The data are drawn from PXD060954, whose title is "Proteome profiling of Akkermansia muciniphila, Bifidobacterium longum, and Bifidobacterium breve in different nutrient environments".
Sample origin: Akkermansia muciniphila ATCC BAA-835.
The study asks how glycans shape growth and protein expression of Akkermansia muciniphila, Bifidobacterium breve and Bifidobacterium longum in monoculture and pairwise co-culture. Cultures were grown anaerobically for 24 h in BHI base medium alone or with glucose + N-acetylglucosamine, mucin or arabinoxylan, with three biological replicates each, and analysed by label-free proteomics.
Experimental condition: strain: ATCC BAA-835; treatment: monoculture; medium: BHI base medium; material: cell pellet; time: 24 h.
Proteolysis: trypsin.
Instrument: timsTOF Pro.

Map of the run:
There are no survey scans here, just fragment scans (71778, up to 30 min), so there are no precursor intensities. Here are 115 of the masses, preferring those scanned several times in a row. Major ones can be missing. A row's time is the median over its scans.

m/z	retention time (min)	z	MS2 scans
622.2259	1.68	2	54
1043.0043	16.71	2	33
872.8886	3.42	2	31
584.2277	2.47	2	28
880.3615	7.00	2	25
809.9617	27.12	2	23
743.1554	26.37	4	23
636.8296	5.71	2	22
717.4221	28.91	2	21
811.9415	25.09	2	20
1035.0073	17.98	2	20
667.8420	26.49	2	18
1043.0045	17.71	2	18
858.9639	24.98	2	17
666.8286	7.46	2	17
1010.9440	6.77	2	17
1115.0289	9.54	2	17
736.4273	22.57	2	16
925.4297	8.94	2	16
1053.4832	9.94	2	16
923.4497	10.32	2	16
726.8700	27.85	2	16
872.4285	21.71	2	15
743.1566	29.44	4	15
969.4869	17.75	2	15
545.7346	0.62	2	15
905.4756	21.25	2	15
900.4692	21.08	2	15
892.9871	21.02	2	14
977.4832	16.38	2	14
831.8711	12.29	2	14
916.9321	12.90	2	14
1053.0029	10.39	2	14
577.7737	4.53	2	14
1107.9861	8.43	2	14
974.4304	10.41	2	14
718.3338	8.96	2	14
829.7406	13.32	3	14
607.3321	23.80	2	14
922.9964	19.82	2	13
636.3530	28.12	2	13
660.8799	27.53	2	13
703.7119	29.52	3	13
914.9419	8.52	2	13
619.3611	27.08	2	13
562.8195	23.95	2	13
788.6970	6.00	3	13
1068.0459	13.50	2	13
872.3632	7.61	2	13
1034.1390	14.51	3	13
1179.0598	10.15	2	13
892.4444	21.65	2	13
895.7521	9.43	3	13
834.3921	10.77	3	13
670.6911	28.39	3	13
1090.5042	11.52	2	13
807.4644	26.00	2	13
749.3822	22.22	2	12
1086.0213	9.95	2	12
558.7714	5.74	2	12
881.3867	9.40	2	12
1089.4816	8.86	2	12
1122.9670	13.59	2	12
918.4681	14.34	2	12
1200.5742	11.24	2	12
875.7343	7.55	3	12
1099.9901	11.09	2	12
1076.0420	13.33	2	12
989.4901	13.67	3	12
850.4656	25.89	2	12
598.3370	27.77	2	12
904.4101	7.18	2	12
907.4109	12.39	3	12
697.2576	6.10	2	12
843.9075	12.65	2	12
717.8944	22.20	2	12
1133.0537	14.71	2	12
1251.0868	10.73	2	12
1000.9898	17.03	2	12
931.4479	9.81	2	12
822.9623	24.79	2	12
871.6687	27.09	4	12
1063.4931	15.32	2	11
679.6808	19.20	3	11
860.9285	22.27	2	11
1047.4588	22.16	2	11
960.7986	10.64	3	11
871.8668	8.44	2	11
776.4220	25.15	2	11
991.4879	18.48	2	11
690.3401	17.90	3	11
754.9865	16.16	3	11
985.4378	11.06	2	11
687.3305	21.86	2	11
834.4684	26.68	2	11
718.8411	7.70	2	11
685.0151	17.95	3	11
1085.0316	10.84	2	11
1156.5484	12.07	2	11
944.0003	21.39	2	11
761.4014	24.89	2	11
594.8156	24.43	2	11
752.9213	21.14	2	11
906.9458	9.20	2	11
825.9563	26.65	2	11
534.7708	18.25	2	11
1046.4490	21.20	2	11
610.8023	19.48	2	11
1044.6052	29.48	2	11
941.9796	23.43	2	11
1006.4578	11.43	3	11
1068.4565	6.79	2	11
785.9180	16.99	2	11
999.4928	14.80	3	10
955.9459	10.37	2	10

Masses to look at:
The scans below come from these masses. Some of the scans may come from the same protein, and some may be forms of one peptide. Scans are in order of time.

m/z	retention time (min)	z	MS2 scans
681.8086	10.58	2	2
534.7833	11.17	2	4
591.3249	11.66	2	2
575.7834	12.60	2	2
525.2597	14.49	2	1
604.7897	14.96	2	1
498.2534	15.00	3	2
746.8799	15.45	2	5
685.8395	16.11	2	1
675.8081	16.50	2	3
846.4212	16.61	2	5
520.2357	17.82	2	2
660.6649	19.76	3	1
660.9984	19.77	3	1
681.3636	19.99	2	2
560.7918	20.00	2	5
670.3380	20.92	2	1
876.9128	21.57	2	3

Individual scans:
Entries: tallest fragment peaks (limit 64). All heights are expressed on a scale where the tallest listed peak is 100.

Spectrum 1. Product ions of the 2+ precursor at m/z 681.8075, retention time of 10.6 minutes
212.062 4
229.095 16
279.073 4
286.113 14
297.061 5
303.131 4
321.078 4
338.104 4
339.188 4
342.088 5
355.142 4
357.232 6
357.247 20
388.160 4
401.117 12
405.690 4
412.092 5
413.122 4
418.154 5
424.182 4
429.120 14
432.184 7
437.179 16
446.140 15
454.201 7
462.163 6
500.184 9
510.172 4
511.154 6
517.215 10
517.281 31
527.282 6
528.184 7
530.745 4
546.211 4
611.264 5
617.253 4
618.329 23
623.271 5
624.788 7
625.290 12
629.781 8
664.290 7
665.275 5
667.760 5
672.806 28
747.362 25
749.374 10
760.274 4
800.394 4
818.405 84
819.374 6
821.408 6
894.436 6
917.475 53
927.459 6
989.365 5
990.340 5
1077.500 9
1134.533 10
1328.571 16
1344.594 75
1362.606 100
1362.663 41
Ion assignments: b2 = 229.095, b3 = 286.113, y3 = 357.247, b4-NH3 = 429.120, b4 = 446.140, int(AETC[Carbamidomethyl]) = 462.163, y4 = 517.281, b5-NH3 = 528.184, y9-NH3^2+ = 530.745, y5 = 618.329, y11^2+ = 624.788, precursor-H2O^2+ = 672.806, y6 = 747.362, y7-H2O = 800.394, y7 = 818.405, y8 = 917.475, b9-NH3 = 989.365, y9 = 1077.500, y10 = 1134.533, precursor = 1362.606
Sequences that fit: {"NNGC[Carbamidomethyl]VAETC[Carbamidomethyl]PLK": "secure"}
Source protein: cysteine-S-conjugate beta-lyase (Amuc_1798, B2UN05)

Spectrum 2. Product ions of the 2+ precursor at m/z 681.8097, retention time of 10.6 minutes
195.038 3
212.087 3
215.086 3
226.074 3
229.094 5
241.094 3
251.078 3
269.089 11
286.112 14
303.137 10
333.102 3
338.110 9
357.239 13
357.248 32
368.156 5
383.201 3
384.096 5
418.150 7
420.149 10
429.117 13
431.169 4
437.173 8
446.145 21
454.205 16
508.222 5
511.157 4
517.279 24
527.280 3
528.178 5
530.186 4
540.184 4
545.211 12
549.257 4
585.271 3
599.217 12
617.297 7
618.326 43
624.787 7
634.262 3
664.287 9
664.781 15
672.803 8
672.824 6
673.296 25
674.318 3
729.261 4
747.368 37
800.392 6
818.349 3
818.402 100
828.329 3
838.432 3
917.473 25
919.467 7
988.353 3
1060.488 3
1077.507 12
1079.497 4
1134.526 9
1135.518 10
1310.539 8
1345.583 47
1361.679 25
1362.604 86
The same precursor as scan 1 and at about the same time. Shared peaks include scan 1's y4, y5, y6, y7, y8, y9, y10 and y11^2+.
Ion assignments: b2 = 229.094, b3-NH3 = 269.089, b3 = 286.112, y3 = 357.248, a4 = 418.150, b4-NH3 = 429.117, int(NGC[Carbamidomethyl]V) = 431.169, b4 = 446.145, y4 = 517.279, b5 = 545.211, b6-NH3 = 599.217, y5 = 618.326, y11^2+ = 624.787, precursor-H2O^2+ = 672.803, precursor-NH3^2+ = 673.296, y6 = 747.368, y7-H2O = 800.392, y7 = 818.402, b8-H2O = 828.329, y8 = 917.473, b9-H2O = 988.353, y9-NH3 = 1060.488, y9 = 1077.507, y10 = 1134.526, precursor = 1362.604
Sequences that fit: {"NNGC[Carbamidomethyl]VAETC[Carbamidomethyl]PLK": "secure"}
Source protein: cysteine-S-conjugate beta-lyase (Amuc_1798, B2UN05)

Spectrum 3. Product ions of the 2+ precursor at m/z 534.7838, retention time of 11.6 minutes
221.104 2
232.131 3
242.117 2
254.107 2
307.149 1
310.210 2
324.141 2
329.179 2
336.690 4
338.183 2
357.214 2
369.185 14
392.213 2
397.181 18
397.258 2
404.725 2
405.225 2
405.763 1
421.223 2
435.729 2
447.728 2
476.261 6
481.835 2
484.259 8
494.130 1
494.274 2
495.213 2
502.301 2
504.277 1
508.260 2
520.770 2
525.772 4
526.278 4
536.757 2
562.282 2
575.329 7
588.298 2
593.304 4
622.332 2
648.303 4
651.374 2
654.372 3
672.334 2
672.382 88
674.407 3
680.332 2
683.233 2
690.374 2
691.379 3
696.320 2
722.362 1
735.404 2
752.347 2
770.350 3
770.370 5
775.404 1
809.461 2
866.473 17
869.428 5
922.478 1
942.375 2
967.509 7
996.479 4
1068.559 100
Ion assignments: a3 = 232.131, b3-H2O = 242.117, int(PVL) = 310.210, y6^2+ = 336.690, a4 = 369.185, b4 = 397.181, y7^2+ = 405.225, b9^2+ = 447.728, y4 = 476.261, y9^2+ = 484.259, precursor-H2O^2+ = 525.772, precursor-NH3^2+ = 526.278, y5 = 575.329, b6 = 593.304, y6 = 672.382, y8 = 866.473, y9 = 967.509, precursor = 1068.559
Sequences that fit: {"TTGHPVLMGR": "secure"}
Source protein: Dihydrofolate reductase (Amuc_2031, B2UP70)

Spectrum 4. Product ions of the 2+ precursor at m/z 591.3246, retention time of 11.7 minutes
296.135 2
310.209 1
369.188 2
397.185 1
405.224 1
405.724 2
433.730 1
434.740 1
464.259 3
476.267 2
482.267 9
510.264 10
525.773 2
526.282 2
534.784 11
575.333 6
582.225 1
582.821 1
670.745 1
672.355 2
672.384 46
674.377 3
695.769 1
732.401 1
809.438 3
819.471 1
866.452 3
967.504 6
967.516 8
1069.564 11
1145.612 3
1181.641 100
Compared with scan 3, the neutral mass is about 113.08 Da heavier. The peaks in common include scan 3's y4, y5, y6, y7^2+ and y9. Moved by the same mass: scan 3's b4 to 510.264 (b5 here).
Ion assignments: int(TGH) = 296.135, int(PVL) = 310.209, y7^2+ = 405.224, y8^2+ = 433.730, y4 = 476.267, a5 = 482.267, b5 = 510.264, y10-H2O^2+ = 525.773, y10^2+ = 534.784, y5 = 575.333, precursor-NH3^2+ = 582.821, y6 = 672.384, y7 = 809.438, b8 = 819.471, y8 = 866.452, y9 = 967.516, precursor = 1181.641
Sequences that fit: {"ITTGHPVLMGR": "secure"}
Source protein: Dihydrofolate reductase (Amuc_2031, B2UP70)

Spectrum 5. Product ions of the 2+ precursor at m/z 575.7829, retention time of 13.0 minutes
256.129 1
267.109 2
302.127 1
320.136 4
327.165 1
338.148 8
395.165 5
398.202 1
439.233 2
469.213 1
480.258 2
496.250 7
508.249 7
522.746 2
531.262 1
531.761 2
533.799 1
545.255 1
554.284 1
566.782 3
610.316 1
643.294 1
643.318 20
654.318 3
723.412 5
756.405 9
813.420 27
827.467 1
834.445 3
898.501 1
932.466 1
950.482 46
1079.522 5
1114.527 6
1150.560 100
Ion assignments: int(EH) = 267.109, b3-H2O = 320.136, b3 = 338.148, b4 = 395.165, y3 = 439.233, a5 = 480.258, y4 = 496.250, b5 = 508.249, y9-H2O^2+ = 531.262, y9-NH3^2+ = 531.761, precursor-H2O^2+ = 566.782, y5 = 643.318, y6 = 756.405, y7 = 813.420, y8-H2O = 932.466, y8 = 950.482, y9 = 1079.522, precursor = 1150.560
Sequences that fit: {"AEHGIFGYTR": "secure"}
Source protein: cysteine-S-conjugate beta-lyase (Amuc_1798, B2UN05)

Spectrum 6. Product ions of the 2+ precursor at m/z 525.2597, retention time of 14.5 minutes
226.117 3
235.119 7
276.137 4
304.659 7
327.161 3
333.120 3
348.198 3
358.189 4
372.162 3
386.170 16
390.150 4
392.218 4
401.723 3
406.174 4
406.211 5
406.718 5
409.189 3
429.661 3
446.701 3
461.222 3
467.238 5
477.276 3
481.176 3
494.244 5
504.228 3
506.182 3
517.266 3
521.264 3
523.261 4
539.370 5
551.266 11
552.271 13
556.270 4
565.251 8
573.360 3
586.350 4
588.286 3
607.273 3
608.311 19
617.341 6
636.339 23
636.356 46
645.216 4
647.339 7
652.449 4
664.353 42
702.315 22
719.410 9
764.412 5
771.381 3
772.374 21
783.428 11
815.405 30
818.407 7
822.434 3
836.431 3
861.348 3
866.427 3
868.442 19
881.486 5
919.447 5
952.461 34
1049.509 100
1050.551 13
Ion assignments: b5^2+ = 276.137, y3 = 386.170, b7^2+ = 406.211, b4 = 494.244, b5 = 551.266, y5 = 556.270, a6 = 636.356, b6 = 664.353, b8 = 868.442, precursor = 1049.509
Sequences that fit: {"RAEHGIFGY": "probable"}
Source protein: cysteine-S-conjugate beta-lyase (Amuc_1798, B2UN05)

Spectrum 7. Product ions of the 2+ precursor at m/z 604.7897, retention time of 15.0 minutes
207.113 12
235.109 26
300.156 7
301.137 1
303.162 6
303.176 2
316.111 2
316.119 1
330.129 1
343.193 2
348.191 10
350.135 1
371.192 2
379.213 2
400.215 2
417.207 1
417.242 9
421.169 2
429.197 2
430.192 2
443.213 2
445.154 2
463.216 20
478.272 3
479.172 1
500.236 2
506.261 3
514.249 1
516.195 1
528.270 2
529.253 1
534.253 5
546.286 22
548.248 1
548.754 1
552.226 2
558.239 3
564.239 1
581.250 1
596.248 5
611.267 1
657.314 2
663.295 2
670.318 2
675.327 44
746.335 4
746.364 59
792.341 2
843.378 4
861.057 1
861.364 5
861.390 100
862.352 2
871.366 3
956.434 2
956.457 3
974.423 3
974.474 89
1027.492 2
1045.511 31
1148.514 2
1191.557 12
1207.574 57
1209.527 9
Ion assignments: a2 = 207.113, b2 = 235.109, int(ALD) = 300.156, int(DAE) = 316.111, int(AEE) = 330.129, b3 = 348.191, int(ALDA) = 371.192, y3-NH3 = 400.215, y3 = 417.242, int(LDAE) = 429.197, int(AEEL) = 443.213, int(DAEE) = 445.154, b4 = 463.216, a5 = 506.261, y9-H2O^2+ = 514.249, y4-H2O = 528.270, b5 = 534.253, y4 = 546.286, y5-H2O = 657.314, b6 = 663.295, y5 = 675.327, y6 = 746.364, b7 = 792.341, y7-H2O = 843.378, y7 = 861.390, y8-H2O = 956.457, y8 = 974.474, y9-H2O = 1027.492, y9 = 1045.511
Sequences that fit: {"YALDAEELER": "secure"}
Source protein: cysteine-S-conjugate beta-lyase (Amuc_1798, B2UN05)

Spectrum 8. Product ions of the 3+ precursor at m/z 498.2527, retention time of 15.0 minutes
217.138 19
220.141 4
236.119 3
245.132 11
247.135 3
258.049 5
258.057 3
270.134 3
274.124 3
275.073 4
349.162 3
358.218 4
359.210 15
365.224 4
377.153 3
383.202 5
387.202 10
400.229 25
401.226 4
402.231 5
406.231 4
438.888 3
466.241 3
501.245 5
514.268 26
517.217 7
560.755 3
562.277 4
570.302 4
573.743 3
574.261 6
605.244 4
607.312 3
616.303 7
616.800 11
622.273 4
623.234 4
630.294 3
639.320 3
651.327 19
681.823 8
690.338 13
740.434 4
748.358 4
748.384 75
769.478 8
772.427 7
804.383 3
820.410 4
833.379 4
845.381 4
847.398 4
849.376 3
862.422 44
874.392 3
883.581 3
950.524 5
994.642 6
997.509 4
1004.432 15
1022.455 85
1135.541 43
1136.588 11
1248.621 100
Ion assignments: a2 = 217.138, b2 = 245.132, int(NPH) = 349.162, b3 = 358.218, y4-NH3 = 383.202, int(LLC[Carbamidomethyl]) = 387.202, y4 = 400.229, int(LLC[Carbamidomethyl]N) = 501.245, y5 = 514.268, y11-NH3^2+ = 616.303, y6 = 651.327, y12-NH3^2+ = 681.823, y12^2+ = 690.338, y7 = 748.384, y8 = 862.422, y9 = 1022.455, y10 = 1135.541, y11 = 1248.621
Sequences that fit: {"LMLLC[Carbamidomethyl]NPHNPAGR": "secure"}
Source protein: cysteine-S-conjugate beta-lyase (Amuc_1798, B2UN05)

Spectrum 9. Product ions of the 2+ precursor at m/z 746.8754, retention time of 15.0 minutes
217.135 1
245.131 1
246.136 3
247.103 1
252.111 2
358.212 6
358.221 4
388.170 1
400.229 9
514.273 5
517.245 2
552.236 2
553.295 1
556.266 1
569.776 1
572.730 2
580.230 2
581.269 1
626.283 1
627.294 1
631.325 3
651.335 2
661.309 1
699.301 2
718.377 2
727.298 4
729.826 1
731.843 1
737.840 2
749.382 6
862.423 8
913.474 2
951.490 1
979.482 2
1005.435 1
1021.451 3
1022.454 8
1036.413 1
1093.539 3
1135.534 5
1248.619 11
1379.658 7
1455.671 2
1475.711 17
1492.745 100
The same neutral mass as scan 8, in a different charge state and at about the same time. Recurring here: that scan's b3, y4, y5, y6, y8, y9, y10 and y11.
Ion assignments: a2 = 217.135, b2 = 245.131, b3 = 358.212, y4 = 400.229, y5 = 514.273, b5 = 631.325, y6 = 651.335, y8 = 862.423, a8 = 951.490, b8 = 979.482, y9-NH3 = 1005.435, y9 = 1022.454, b9 = 1093.539, y10 = 1135.534, y11 = 1248.619, y12 = 1379.658, precursor = 1492.745
Sequences that fit: {"LMLLC[Carbamidomethyl]NPHNPAGR": "secure"}
Source protein: cysteine-S-conjugate beta-lyase (Amuc_1798, B2UN05)

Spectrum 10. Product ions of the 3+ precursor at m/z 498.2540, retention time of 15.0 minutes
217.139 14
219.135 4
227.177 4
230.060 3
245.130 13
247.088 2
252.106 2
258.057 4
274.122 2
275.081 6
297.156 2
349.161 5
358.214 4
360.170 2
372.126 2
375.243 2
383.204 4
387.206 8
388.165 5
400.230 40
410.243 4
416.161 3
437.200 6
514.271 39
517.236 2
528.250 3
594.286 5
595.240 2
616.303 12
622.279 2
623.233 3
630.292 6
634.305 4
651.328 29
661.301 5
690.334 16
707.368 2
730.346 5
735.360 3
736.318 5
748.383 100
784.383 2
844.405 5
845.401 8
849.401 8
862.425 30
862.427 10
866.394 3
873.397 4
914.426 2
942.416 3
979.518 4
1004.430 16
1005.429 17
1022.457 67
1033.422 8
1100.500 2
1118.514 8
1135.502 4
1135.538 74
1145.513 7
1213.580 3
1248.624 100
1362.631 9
Same precursor as scan 8 and at about the same time. The peaks in common include that scan's y5, y6, y7, y8, y9, y10, y11 and y12^2+.
Ion assignments: a2 = 217.139, int(LL) = 227.177, b2 = 245.130, int(HN) = 252.106, int(LC[Carbamidomethyl]) = 274.122, int(C[Carbamidomethyl]N) = 275.081, int(NPH) = 349.161, b3 = 358.214, y4-NH3 = 383.204, int(LLC[Carbamidomethyl]) = 387.206, int(LC[Carbamidomethyl]N) = 388.165, y4 = 400.230, y5 = 514.271, y11-NH3^2+ = 616.303, y6-NH3 = 634.305, y6 = 651.328, y12^2+ = 690.334, y7 = 748.383, y8-NH3 = 845.401, y8 = 862.427, y9-NH3 = 1005.429, y9 = 1022.457, y10-NH3 = 1118.514, y10 = 1135.538, y11 = 1248.624, y12-NH3 = 1362.631
Sequences that fit: {"LMLLC[Carbamidomethyl]NPHNPAGR": "secure"}
Source protein: cysteine-S-conjugate beta-lyase (Amuc_1798, B2UN05)

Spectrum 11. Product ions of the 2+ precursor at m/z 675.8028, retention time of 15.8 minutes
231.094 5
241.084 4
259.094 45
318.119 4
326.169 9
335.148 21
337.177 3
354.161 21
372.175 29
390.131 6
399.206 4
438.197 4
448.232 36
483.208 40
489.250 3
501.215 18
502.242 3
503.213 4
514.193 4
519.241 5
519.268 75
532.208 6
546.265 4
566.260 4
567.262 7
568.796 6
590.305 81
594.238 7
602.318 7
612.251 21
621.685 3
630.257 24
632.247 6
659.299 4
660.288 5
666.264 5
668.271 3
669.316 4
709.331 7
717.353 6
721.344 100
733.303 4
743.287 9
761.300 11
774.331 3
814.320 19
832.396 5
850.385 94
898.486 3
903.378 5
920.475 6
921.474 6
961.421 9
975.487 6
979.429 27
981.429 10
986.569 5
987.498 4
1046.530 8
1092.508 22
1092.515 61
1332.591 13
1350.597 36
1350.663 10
Ion assignments: a2 = 231.094, b2-H2O = 241.084, b2 = 259.094, y2-NH3 = 318.119, y2 = 335.148, b3-H2O = 354.161, b3 = 372.175, int(EEM) = 390.131, y3 = 448.232, b4-H2O = 483.208, b4 = 501.215, y4-NH3 = 502.242, int(LEEM) = 503.213, y4 = 519.268, y5 = 590.305, b5-H2O = 612.251, b5 = 630.257, y6 = 721.344, a6 = 733.303, b6-H2O = 743.287, b6 = 761.300, b7-H2O = 814.320, y7 = 850.385, b8 = 903.378, y8-H2O = 961.421, y8 = 979.429, y9 = 1092.515, precursor = 1350.597
Sequences that fit: {"EELEEMAAIC[Carbamidomethyl]R": "secure"}
Source protein: cysteine-S-conjugate beta-lyase (Amuc_1798, B2UN05)

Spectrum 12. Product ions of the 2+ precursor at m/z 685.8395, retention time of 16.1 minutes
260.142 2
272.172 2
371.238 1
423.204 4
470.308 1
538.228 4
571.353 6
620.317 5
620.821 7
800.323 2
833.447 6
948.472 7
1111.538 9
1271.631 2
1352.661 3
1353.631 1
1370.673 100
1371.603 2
Ion assignments: b2 = 260.142, y2 = 272.172, y3 = 371.238, b3 = 423.204, y4 = 470.308, b4 = 538.228, y5 = 571.353, y10^2+ = 620.317, y10^2+ isotope = 620.821, b6 = 800.323, y7 = 833.447, y8 = 948.472, y9 = 1111.538, precursor = 1370.673
Sequences that fit: {"MKYDFDTVVPR": "secure"}
Source protein: cysteine-S-conjugate beta-lyase (Amuc_1798, B2UN05)

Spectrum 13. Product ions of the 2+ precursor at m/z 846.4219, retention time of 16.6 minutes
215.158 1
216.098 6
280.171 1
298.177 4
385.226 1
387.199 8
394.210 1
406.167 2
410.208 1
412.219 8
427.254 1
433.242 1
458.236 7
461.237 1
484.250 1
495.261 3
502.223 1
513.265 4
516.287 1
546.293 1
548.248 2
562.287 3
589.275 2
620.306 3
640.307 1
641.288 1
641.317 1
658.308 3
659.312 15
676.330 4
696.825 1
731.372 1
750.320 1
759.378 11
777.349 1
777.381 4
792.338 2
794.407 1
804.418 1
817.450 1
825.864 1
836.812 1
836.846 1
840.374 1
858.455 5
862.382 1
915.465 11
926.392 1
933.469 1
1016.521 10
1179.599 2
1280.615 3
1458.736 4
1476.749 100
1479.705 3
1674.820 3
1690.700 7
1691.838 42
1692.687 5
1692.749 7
Ion assignments: b2 = 216.098, int(PVT) = 298.177, y3 = 387.199, b4-H2O = 394.210, b4 = 412.219, y4 = 458.236, int(PVTY) = 461.237, b5-H2O = 495.261, b5 = 513.265, int(PVTYT) = 562.287, y5 = 589.275, b6-H2O = 658.308, b6-NH3 = 659.312, b6 = 676.330, y7 = 759.378, b7 = 777.381, y15-NH3^2+ = 794.407, y8 = 858.455, y9 = 915.465, b9 = 933.469, y10 = 1016.521, y11 = 1179.599, y12 = 1280.615, y14-H2O = 1458.736, y14 = 1476.749, precursor = 1691.838
Sequences that fit: {"SQPVTYTGVVAMAPDR": "secure"}
Source protein: Dihydrofolate reductase (Amuc_2031, B2UP70)

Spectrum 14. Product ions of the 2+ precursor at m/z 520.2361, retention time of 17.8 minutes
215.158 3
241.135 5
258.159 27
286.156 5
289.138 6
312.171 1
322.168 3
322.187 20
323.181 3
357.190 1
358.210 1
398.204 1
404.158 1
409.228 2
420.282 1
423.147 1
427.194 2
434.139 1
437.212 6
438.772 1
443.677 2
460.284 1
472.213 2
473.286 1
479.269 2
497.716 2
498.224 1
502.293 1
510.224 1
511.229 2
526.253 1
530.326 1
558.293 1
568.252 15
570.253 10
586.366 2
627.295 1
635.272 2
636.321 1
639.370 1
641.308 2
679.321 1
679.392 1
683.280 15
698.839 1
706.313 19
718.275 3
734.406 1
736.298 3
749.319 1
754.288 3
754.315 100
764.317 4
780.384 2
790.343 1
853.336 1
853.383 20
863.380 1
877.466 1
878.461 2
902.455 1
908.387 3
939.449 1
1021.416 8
Ion assignments: a2 = 258.159, b2 = 286.156, y2 = 322.187, b3 = 357.190, y7^2+ = 427.194, y3 = 437.212, b4 = 472.213, precursor-H2O^2+ = 511.229, y4 = 568.252, y5 = 683.280, y6-H2O = 736.298, y6 = 754.315, y7 = 853.383
Sequences that fit: {"WVADMDFR": "secure"}
Source protein: cysteine-S-conjugate beta-lyase (Amuc_1798, B2UN05)

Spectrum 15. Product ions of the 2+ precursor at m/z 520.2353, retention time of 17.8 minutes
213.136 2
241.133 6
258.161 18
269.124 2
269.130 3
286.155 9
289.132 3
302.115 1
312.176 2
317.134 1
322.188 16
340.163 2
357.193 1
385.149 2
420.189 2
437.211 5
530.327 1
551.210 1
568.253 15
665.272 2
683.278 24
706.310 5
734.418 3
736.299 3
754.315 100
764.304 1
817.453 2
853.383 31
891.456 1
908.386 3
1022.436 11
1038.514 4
Same precursor as scan 14 and at about the same time. Shared peaks include scan 14's b2, b3, y2, y3, y4, y5, y6 and y7.
Ion assignments: a2 = 258.161, b2 = 286.155, y2 = 322.188, b3 = 357.193, y3-NH3 = 420.189, y3 = 437.211, y4 = 568.253, y5-H2O = 665.272, y5 = 683.278, y6-H2O = 736.299, y6 = 754.315, y7 = 853.383
Sequences that fit: {"WVADMDFR": "secure"}
Source protein: cysteine-S-conjugate beta-lyase (Amuc_1798, B2UN05)

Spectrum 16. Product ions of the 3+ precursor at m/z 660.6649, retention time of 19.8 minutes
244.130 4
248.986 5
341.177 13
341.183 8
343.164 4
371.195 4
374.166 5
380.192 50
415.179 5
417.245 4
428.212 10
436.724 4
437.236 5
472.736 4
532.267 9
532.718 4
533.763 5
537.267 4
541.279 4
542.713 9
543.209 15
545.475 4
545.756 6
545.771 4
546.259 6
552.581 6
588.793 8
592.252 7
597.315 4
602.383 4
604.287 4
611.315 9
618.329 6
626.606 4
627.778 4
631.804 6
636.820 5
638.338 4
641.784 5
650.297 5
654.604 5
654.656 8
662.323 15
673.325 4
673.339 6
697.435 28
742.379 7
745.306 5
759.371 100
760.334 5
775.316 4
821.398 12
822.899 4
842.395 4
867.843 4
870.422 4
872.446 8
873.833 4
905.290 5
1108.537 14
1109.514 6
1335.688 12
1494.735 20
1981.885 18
Ion assignments: y6-H2O^2+ = 371.195, y6^2+ = 380.192, b10-H2O^2+ = 545.771, b10-NH3^2+ = 546.259, b11^2+ = 611.315, precursor-H2O^3+ = 654.656, y5 = 662.323, y6 = 759.371, b8-H2O = 842.395, y7 = 872.446, b10 = 1108.537
Sequences that fit: {"VKGEYPADTFLPPFENR": "uncertain"}
Source protein: Dihydrofolate reductase (Amuc_2031, B2UP70), if the peptide is right

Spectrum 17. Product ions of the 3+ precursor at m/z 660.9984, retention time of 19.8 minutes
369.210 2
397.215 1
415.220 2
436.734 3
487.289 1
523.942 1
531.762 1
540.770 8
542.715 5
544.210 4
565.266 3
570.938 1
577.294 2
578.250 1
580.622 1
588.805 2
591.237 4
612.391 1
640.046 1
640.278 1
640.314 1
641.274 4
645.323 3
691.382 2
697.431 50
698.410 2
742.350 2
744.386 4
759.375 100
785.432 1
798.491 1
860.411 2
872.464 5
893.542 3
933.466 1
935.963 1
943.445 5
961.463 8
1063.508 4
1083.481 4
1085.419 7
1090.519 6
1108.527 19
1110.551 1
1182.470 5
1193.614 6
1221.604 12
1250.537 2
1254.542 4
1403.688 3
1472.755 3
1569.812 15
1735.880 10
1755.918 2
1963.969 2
Ion assignments: y7^2+ = 436.734, y4 = 565.266, b5 = 577.294, int(PADTFL) = 645.323, y6-NH3 = 742.350, y6 = 759.375, b8 = 860.411, y7 = 872.464, a9 = 933.466, b9-H2O = 943.445, b9 = 961.463, b10-H2O = 1090.519, b10 = 1108.527, a11 = 1193.614, b11 = 1221.604, y12 = 1403.688
Sequences that fit: {"VKGEYPADTFLPPFENR selected as M+1": "probable"}
Source protein: Dihydrofolate reductase (Amuc_2031, B2UP70)

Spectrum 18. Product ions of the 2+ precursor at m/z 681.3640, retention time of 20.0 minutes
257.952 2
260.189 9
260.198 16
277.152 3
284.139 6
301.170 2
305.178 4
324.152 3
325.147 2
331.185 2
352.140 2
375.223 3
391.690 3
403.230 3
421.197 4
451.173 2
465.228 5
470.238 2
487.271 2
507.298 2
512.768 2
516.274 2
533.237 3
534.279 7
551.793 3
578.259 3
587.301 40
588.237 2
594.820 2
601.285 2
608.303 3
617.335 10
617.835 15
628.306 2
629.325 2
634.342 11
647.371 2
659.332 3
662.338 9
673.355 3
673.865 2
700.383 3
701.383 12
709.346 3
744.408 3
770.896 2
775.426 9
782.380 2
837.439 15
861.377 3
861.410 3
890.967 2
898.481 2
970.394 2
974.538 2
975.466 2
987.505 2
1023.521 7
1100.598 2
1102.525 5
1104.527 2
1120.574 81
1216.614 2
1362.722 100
Ion assignments: y2 = 260.198, int(PW) = 284.139, y3 = 375.223, int(PWH) = 421.197, int(LPWH) = 534.279, y9-H2O^2+ = 551.793, y5 = 587.301, b11^2+ = 608.303, y10^2+ = 617.335, y10^2+ isotope = 617.835, a6 = 634.342, b6 = 662.338, y6 = 700.383, b7 = 775.426, y7 = 837.439, b9 = 987.505, y8 = 1023.521, b10 = 1102.525, y9 = 1120.574, y10-NH3 = 1216.614
Sequences that fit: {"GALPWHLPDDLK": "secure"}
Source protein: Dihydrofolate reductase (Amuc_2031, B2UP70)

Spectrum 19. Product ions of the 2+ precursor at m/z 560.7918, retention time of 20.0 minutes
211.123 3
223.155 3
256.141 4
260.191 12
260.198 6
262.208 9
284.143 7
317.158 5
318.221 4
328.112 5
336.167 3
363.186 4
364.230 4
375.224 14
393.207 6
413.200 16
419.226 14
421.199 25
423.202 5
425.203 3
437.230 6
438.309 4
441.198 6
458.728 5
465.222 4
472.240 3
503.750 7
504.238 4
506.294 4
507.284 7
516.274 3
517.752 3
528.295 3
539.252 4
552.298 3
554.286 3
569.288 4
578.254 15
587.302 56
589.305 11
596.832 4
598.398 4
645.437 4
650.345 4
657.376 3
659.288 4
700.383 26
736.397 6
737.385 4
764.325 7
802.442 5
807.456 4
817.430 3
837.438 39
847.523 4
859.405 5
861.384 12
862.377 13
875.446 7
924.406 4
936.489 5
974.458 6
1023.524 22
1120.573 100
Relative to scan 18, the neutral mass is about 241.14 Da lighter. Shared peaks include that scan's y2, y3, y5, y6, y7 and y8. Moved by the same mass: that scan's b6 to 421.199 (b3 here), b10 to 861.384 (b7 here).
Ion assignments: a2 = 256.141, y2 = 260.198, b2 = 284.143, int(PDD) = 328.112, y3 = 375.224, a3 = 393.207, y7^2+ = 419.226, b3 = 421.199, int(WHL) = 437.230, int(LPDD) = 441.198, y4-H2O = 472.240, y8-NH3^2+ = 503.750, b4-H2O = 516.274, y5-H2O = 569.288, y5 = 587.302, y6 = 700.383, y7 = 837.438, b7 = 861.384, b8 = 974.458, y8 = 1023.524, precursor = 1120.573
Sequences that fit: {"PWHLPDDLK": "secure"}
Source protein: Dihydrofolate reductase (Amuc_2031, B2UP70)

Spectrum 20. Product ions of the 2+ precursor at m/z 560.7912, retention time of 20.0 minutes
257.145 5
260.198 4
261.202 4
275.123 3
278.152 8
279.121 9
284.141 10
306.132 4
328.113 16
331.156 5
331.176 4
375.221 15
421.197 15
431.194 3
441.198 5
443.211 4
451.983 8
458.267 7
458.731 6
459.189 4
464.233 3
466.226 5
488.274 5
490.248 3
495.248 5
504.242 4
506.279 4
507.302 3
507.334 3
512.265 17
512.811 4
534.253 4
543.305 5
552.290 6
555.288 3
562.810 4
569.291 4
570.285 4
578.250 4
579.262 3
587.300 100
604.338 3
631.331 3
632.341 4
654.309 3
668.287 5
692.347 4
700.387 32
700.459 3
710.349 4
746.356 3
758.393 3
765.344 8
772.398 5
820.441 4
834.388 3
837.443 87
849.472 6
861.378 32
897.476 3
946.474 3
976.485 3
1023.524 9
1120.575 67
Same precursor as scan 19 and at about the same time. Shared peaks include scan 19's b3, b7, y2, y3, y5, y6, y7 and y8.
Ion assignments: y2 = 260.198, b2 = 284.141, int(PDD) = 328.113, y3 = 375.221, b3 = 421.197, b7^2+ = 431.194, int(LPDD) = 441.198, y4 = 490.248, y8^2+ = 512.265, y5-H2O = 569.291, y5 = 587.300, b5 = 631.331, y6 = 700.387, b6 = 746.356, y7 = 837.443, b7 = 861.378, y8 = 1023.524, precursor = 1120.575
Sequences that fit: {"PWHLPDDLK": "secure"}
Source protein: Dihydrofolate reductase (Amuc_2031, B2UP70)

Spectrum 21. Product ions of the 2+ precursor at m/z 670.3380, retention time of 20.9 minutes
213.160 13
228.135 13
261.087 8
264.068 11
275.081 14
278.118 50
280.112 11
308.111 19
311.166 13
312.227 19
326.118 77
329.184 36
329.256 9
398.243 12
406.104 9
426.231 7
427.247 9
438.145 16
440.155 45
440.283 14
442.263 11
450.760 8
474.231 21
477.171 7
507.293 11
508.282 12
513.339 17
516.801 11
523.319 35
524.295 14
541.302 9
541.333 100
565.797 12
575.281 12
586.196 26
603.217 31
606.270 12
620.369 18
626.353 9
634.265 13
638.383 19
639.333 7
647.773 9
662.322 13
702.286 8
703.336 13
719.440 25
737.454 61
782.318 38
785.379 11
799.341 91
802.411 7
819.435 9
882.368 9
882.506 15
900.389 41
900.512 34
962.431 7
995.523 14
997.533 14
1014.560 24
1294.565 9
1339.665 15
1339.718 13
Ion assignments: b2 = 213.160, int(VQ) = 228.135, int(NC[Carbamidomethyl]) = 275.081, b3 = 312.227, y2 = 326.118, int(VQTP) = 426.231, int(YNC[Carbamidomethyl]) = 438.145, y3 = 440.155, b4 = 440.283, int(LVQT) = 442.263, int(PVYN) = 474.231, a5 = 513.339, b5-H2O = 523.319, b5 = 541.333, y4-NH3 = 586.196, y4 = 603.217, b6-H2O = 620.369, int(PVYNC[Carbamidomethyl]) = 634.265, b6 = 638.383, y5 = 702.286, b7-H2O = 719.440, b7 = 737.454, y6-NH3 = 782.318, y6 = 799.341, y7-H2O = 882.368, b8-H2O = 882.506, y7 = 900.389, b8 = 900.512, b9-NH3 = 997.533, b9 = 1014.560, precursor = 1339.665
Sequences that fit: {"VLVQTPVYNC[Carbamidomethyl]F": "secure"}
Source protein: cysteine-S-conjugate beta-lyase (Amuc_1798, B2UN05)

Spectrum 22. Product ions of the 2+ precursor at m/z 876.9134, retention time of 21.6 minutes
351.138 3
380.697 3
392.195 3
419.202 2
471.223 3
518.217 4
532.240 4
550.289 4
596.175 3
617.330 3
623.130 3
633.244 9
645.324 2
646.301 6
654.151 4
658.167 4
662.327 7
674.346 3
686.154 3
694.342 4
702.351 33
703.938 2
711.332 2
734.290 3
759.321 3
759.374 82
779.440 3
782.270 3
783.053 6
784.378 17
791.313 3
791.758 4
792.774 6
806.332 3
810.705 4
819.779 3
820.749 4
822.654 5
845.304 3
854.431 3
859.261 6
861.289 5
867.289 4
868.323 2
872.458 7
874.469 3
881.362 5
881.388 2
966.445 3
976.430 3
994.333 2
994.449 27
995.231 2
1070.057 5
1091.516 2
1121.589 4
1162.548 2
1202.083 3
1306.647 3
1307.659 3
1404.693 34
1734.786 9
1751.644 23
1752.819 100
Ion assignments: int(PPFE) = 471.223, b5 = 518.217, int(PADTF) = 532.240, b6 = 633.244, y11-NH3^2+ = 645.324, y5 = 662.327, y12^2+ = 702.351, b7 = 734.290, y6 = 759.374, y7 = 872.458, b8 = 881.362, a9 = 966.445, b9-H2O = 976.430, b9 = 994.449, b10 = 1091.516, y11 = 1306.647, y11 isotope = 1307.659, precursor = 1752.819
Sequences that fit: {"GEYPADTFLPPFENR": "secure"}
Source protein: Dihydrofolate reductase (Amuc_2031, B2UP70)

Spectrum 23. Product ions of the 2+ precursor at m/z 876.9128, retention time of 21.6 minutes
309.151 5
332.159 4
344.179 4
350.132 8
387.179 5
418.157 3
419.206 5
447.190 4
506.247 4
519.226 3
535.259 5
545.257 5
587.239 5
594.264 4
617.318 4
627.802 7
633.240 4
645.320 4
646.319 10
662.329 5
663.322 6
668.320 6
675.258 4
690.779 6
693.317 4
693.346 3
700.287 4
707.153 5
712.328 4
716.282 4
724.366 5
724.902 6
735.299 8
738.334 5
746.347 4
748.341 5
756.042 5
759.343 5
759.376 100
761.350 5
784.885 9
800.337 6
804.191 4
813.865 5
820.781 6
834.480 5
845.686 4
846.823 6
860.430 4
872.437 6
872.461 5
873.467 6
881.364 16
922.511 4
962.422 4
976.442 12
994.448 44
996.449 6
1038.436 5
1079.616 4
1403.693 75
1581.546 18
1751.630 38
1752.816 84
Same precursor as scan 22 and at about the same time. Shared peaks include that scan's b6, b8, b9, y5, y6 and y7.
Ion assignments: int(YPA) = 332.159, b3 = 350.132, b4 = 447.190, b6 = 633.240, int(PADTFL) = 645.320, y5 = 662.329, y12-H2O^2+ = 693.346, b7-H2O = 716.282, y6 = 759.376, y7 = 872.461, y7 isotope = 873.467, b8 = 881.364, b9-H2O = 976.442, b9 = 994.448, y12 = 1403.693, precursor = 1752.816
Sequences that fit: {"GEYPADTFLPPFENR": "probable"}
Source protein: Dihydrofolate reductase (Amuc_2031, B2UP70)

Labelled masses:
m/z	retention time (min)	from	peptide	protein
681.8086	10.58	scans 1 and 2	NNGC[Carbamidomethyl]VAETC[Carbamidomethyl]PLK	cysteine-S-conjugate beta-lyase (B2UN05)
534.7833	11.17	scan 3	TTGHPVLMGR	Dihydrofolate reductase (B2UP70)
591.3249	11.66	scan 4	ITTGHPVLMGR	Dihydrofolate reductase (B2UP70)
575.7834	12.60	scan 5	AEHGIFGYTR	cysteine-S-conjugate beta-lyase (B2UN05)
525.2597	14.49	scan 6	RAEHGIFGY	cysteine-S-conjugate beta-lyase (B2UN05)
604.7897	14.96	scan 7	YALDAEELER	cysteine-S-conjugate beta-lyase (B2UN05)
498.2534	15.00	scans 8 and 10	LMLLC[Carbamidomethyl]NPHNPAGR	cysteine-S-conjugate beta-lyase (B2UN05)
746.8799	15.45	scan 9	LMLLC[Carbamidomethyl]NPHNPAGR	cysteine-S-conjugate beta-lyase (B2UN05)
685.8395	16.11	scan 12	MKYDFDTVVPR	cysteine-S-conjugate beta-lyase (B2UN05)
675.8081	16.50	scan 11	EELEEMAAIC[Carbamidomethyl]R	cysteine-S-conjugate beta-lyase (B2UN05)
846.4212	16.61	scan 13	SQPVTYTGVVAMAPDR	Dihydrofolate reductase (B2UP70)
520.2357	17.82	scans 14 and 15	WVADMDFR	cysteine-S-conjugate beta-lyase (B2UN05)
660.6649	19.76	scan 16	VKGEYPADTFLPPFENR (uncertain)	Dihydrofolate reductase (B2UP70), if the peptide is right
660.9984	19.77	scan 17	VKGEYPADTFLPPFENR selected as M+1	Dihydrofolate reductase (B2UP70)
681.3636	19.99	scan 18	GALPWHLPDDLK	Dihydrofolate reductase (B2UP70)
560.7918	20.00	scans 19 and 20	PWHLPDDLK	Dihydrofolate reductase (B2UP70)
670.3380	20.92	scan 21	VLVQTPVYNC[Carbamidomethyl]F	cysteine-S-conjugate beta-lyase (B2UN05)
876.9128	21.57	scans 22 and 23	GEYPADTFLPPFENR	Dihydrofolate reductase (B2UP70)

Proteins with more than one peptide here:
- Scans 1, 2, 5, 6, 7, 8, 9, 10, 11, 12, 14, 15 and 21: 9 peptides of cysteine-S-conjugate beta-lyase (Amuc_1798, B2UN05). These scans cover residues 1-11, 31-38, 50-60, 110-120, 126-137, 143-152, 161-173 and 178-188 of its 401 residues.
- Scans 3, 4, 13, 17, 18, 19, 20, 22 and 23: 7 peptides of Dihydrofolate reductase (Amuc_2031, B2UP70). These scans cover residues 2-17, 23-34, 39-49 and 121-137 of its 159 residues. Scan 16 may belong here too.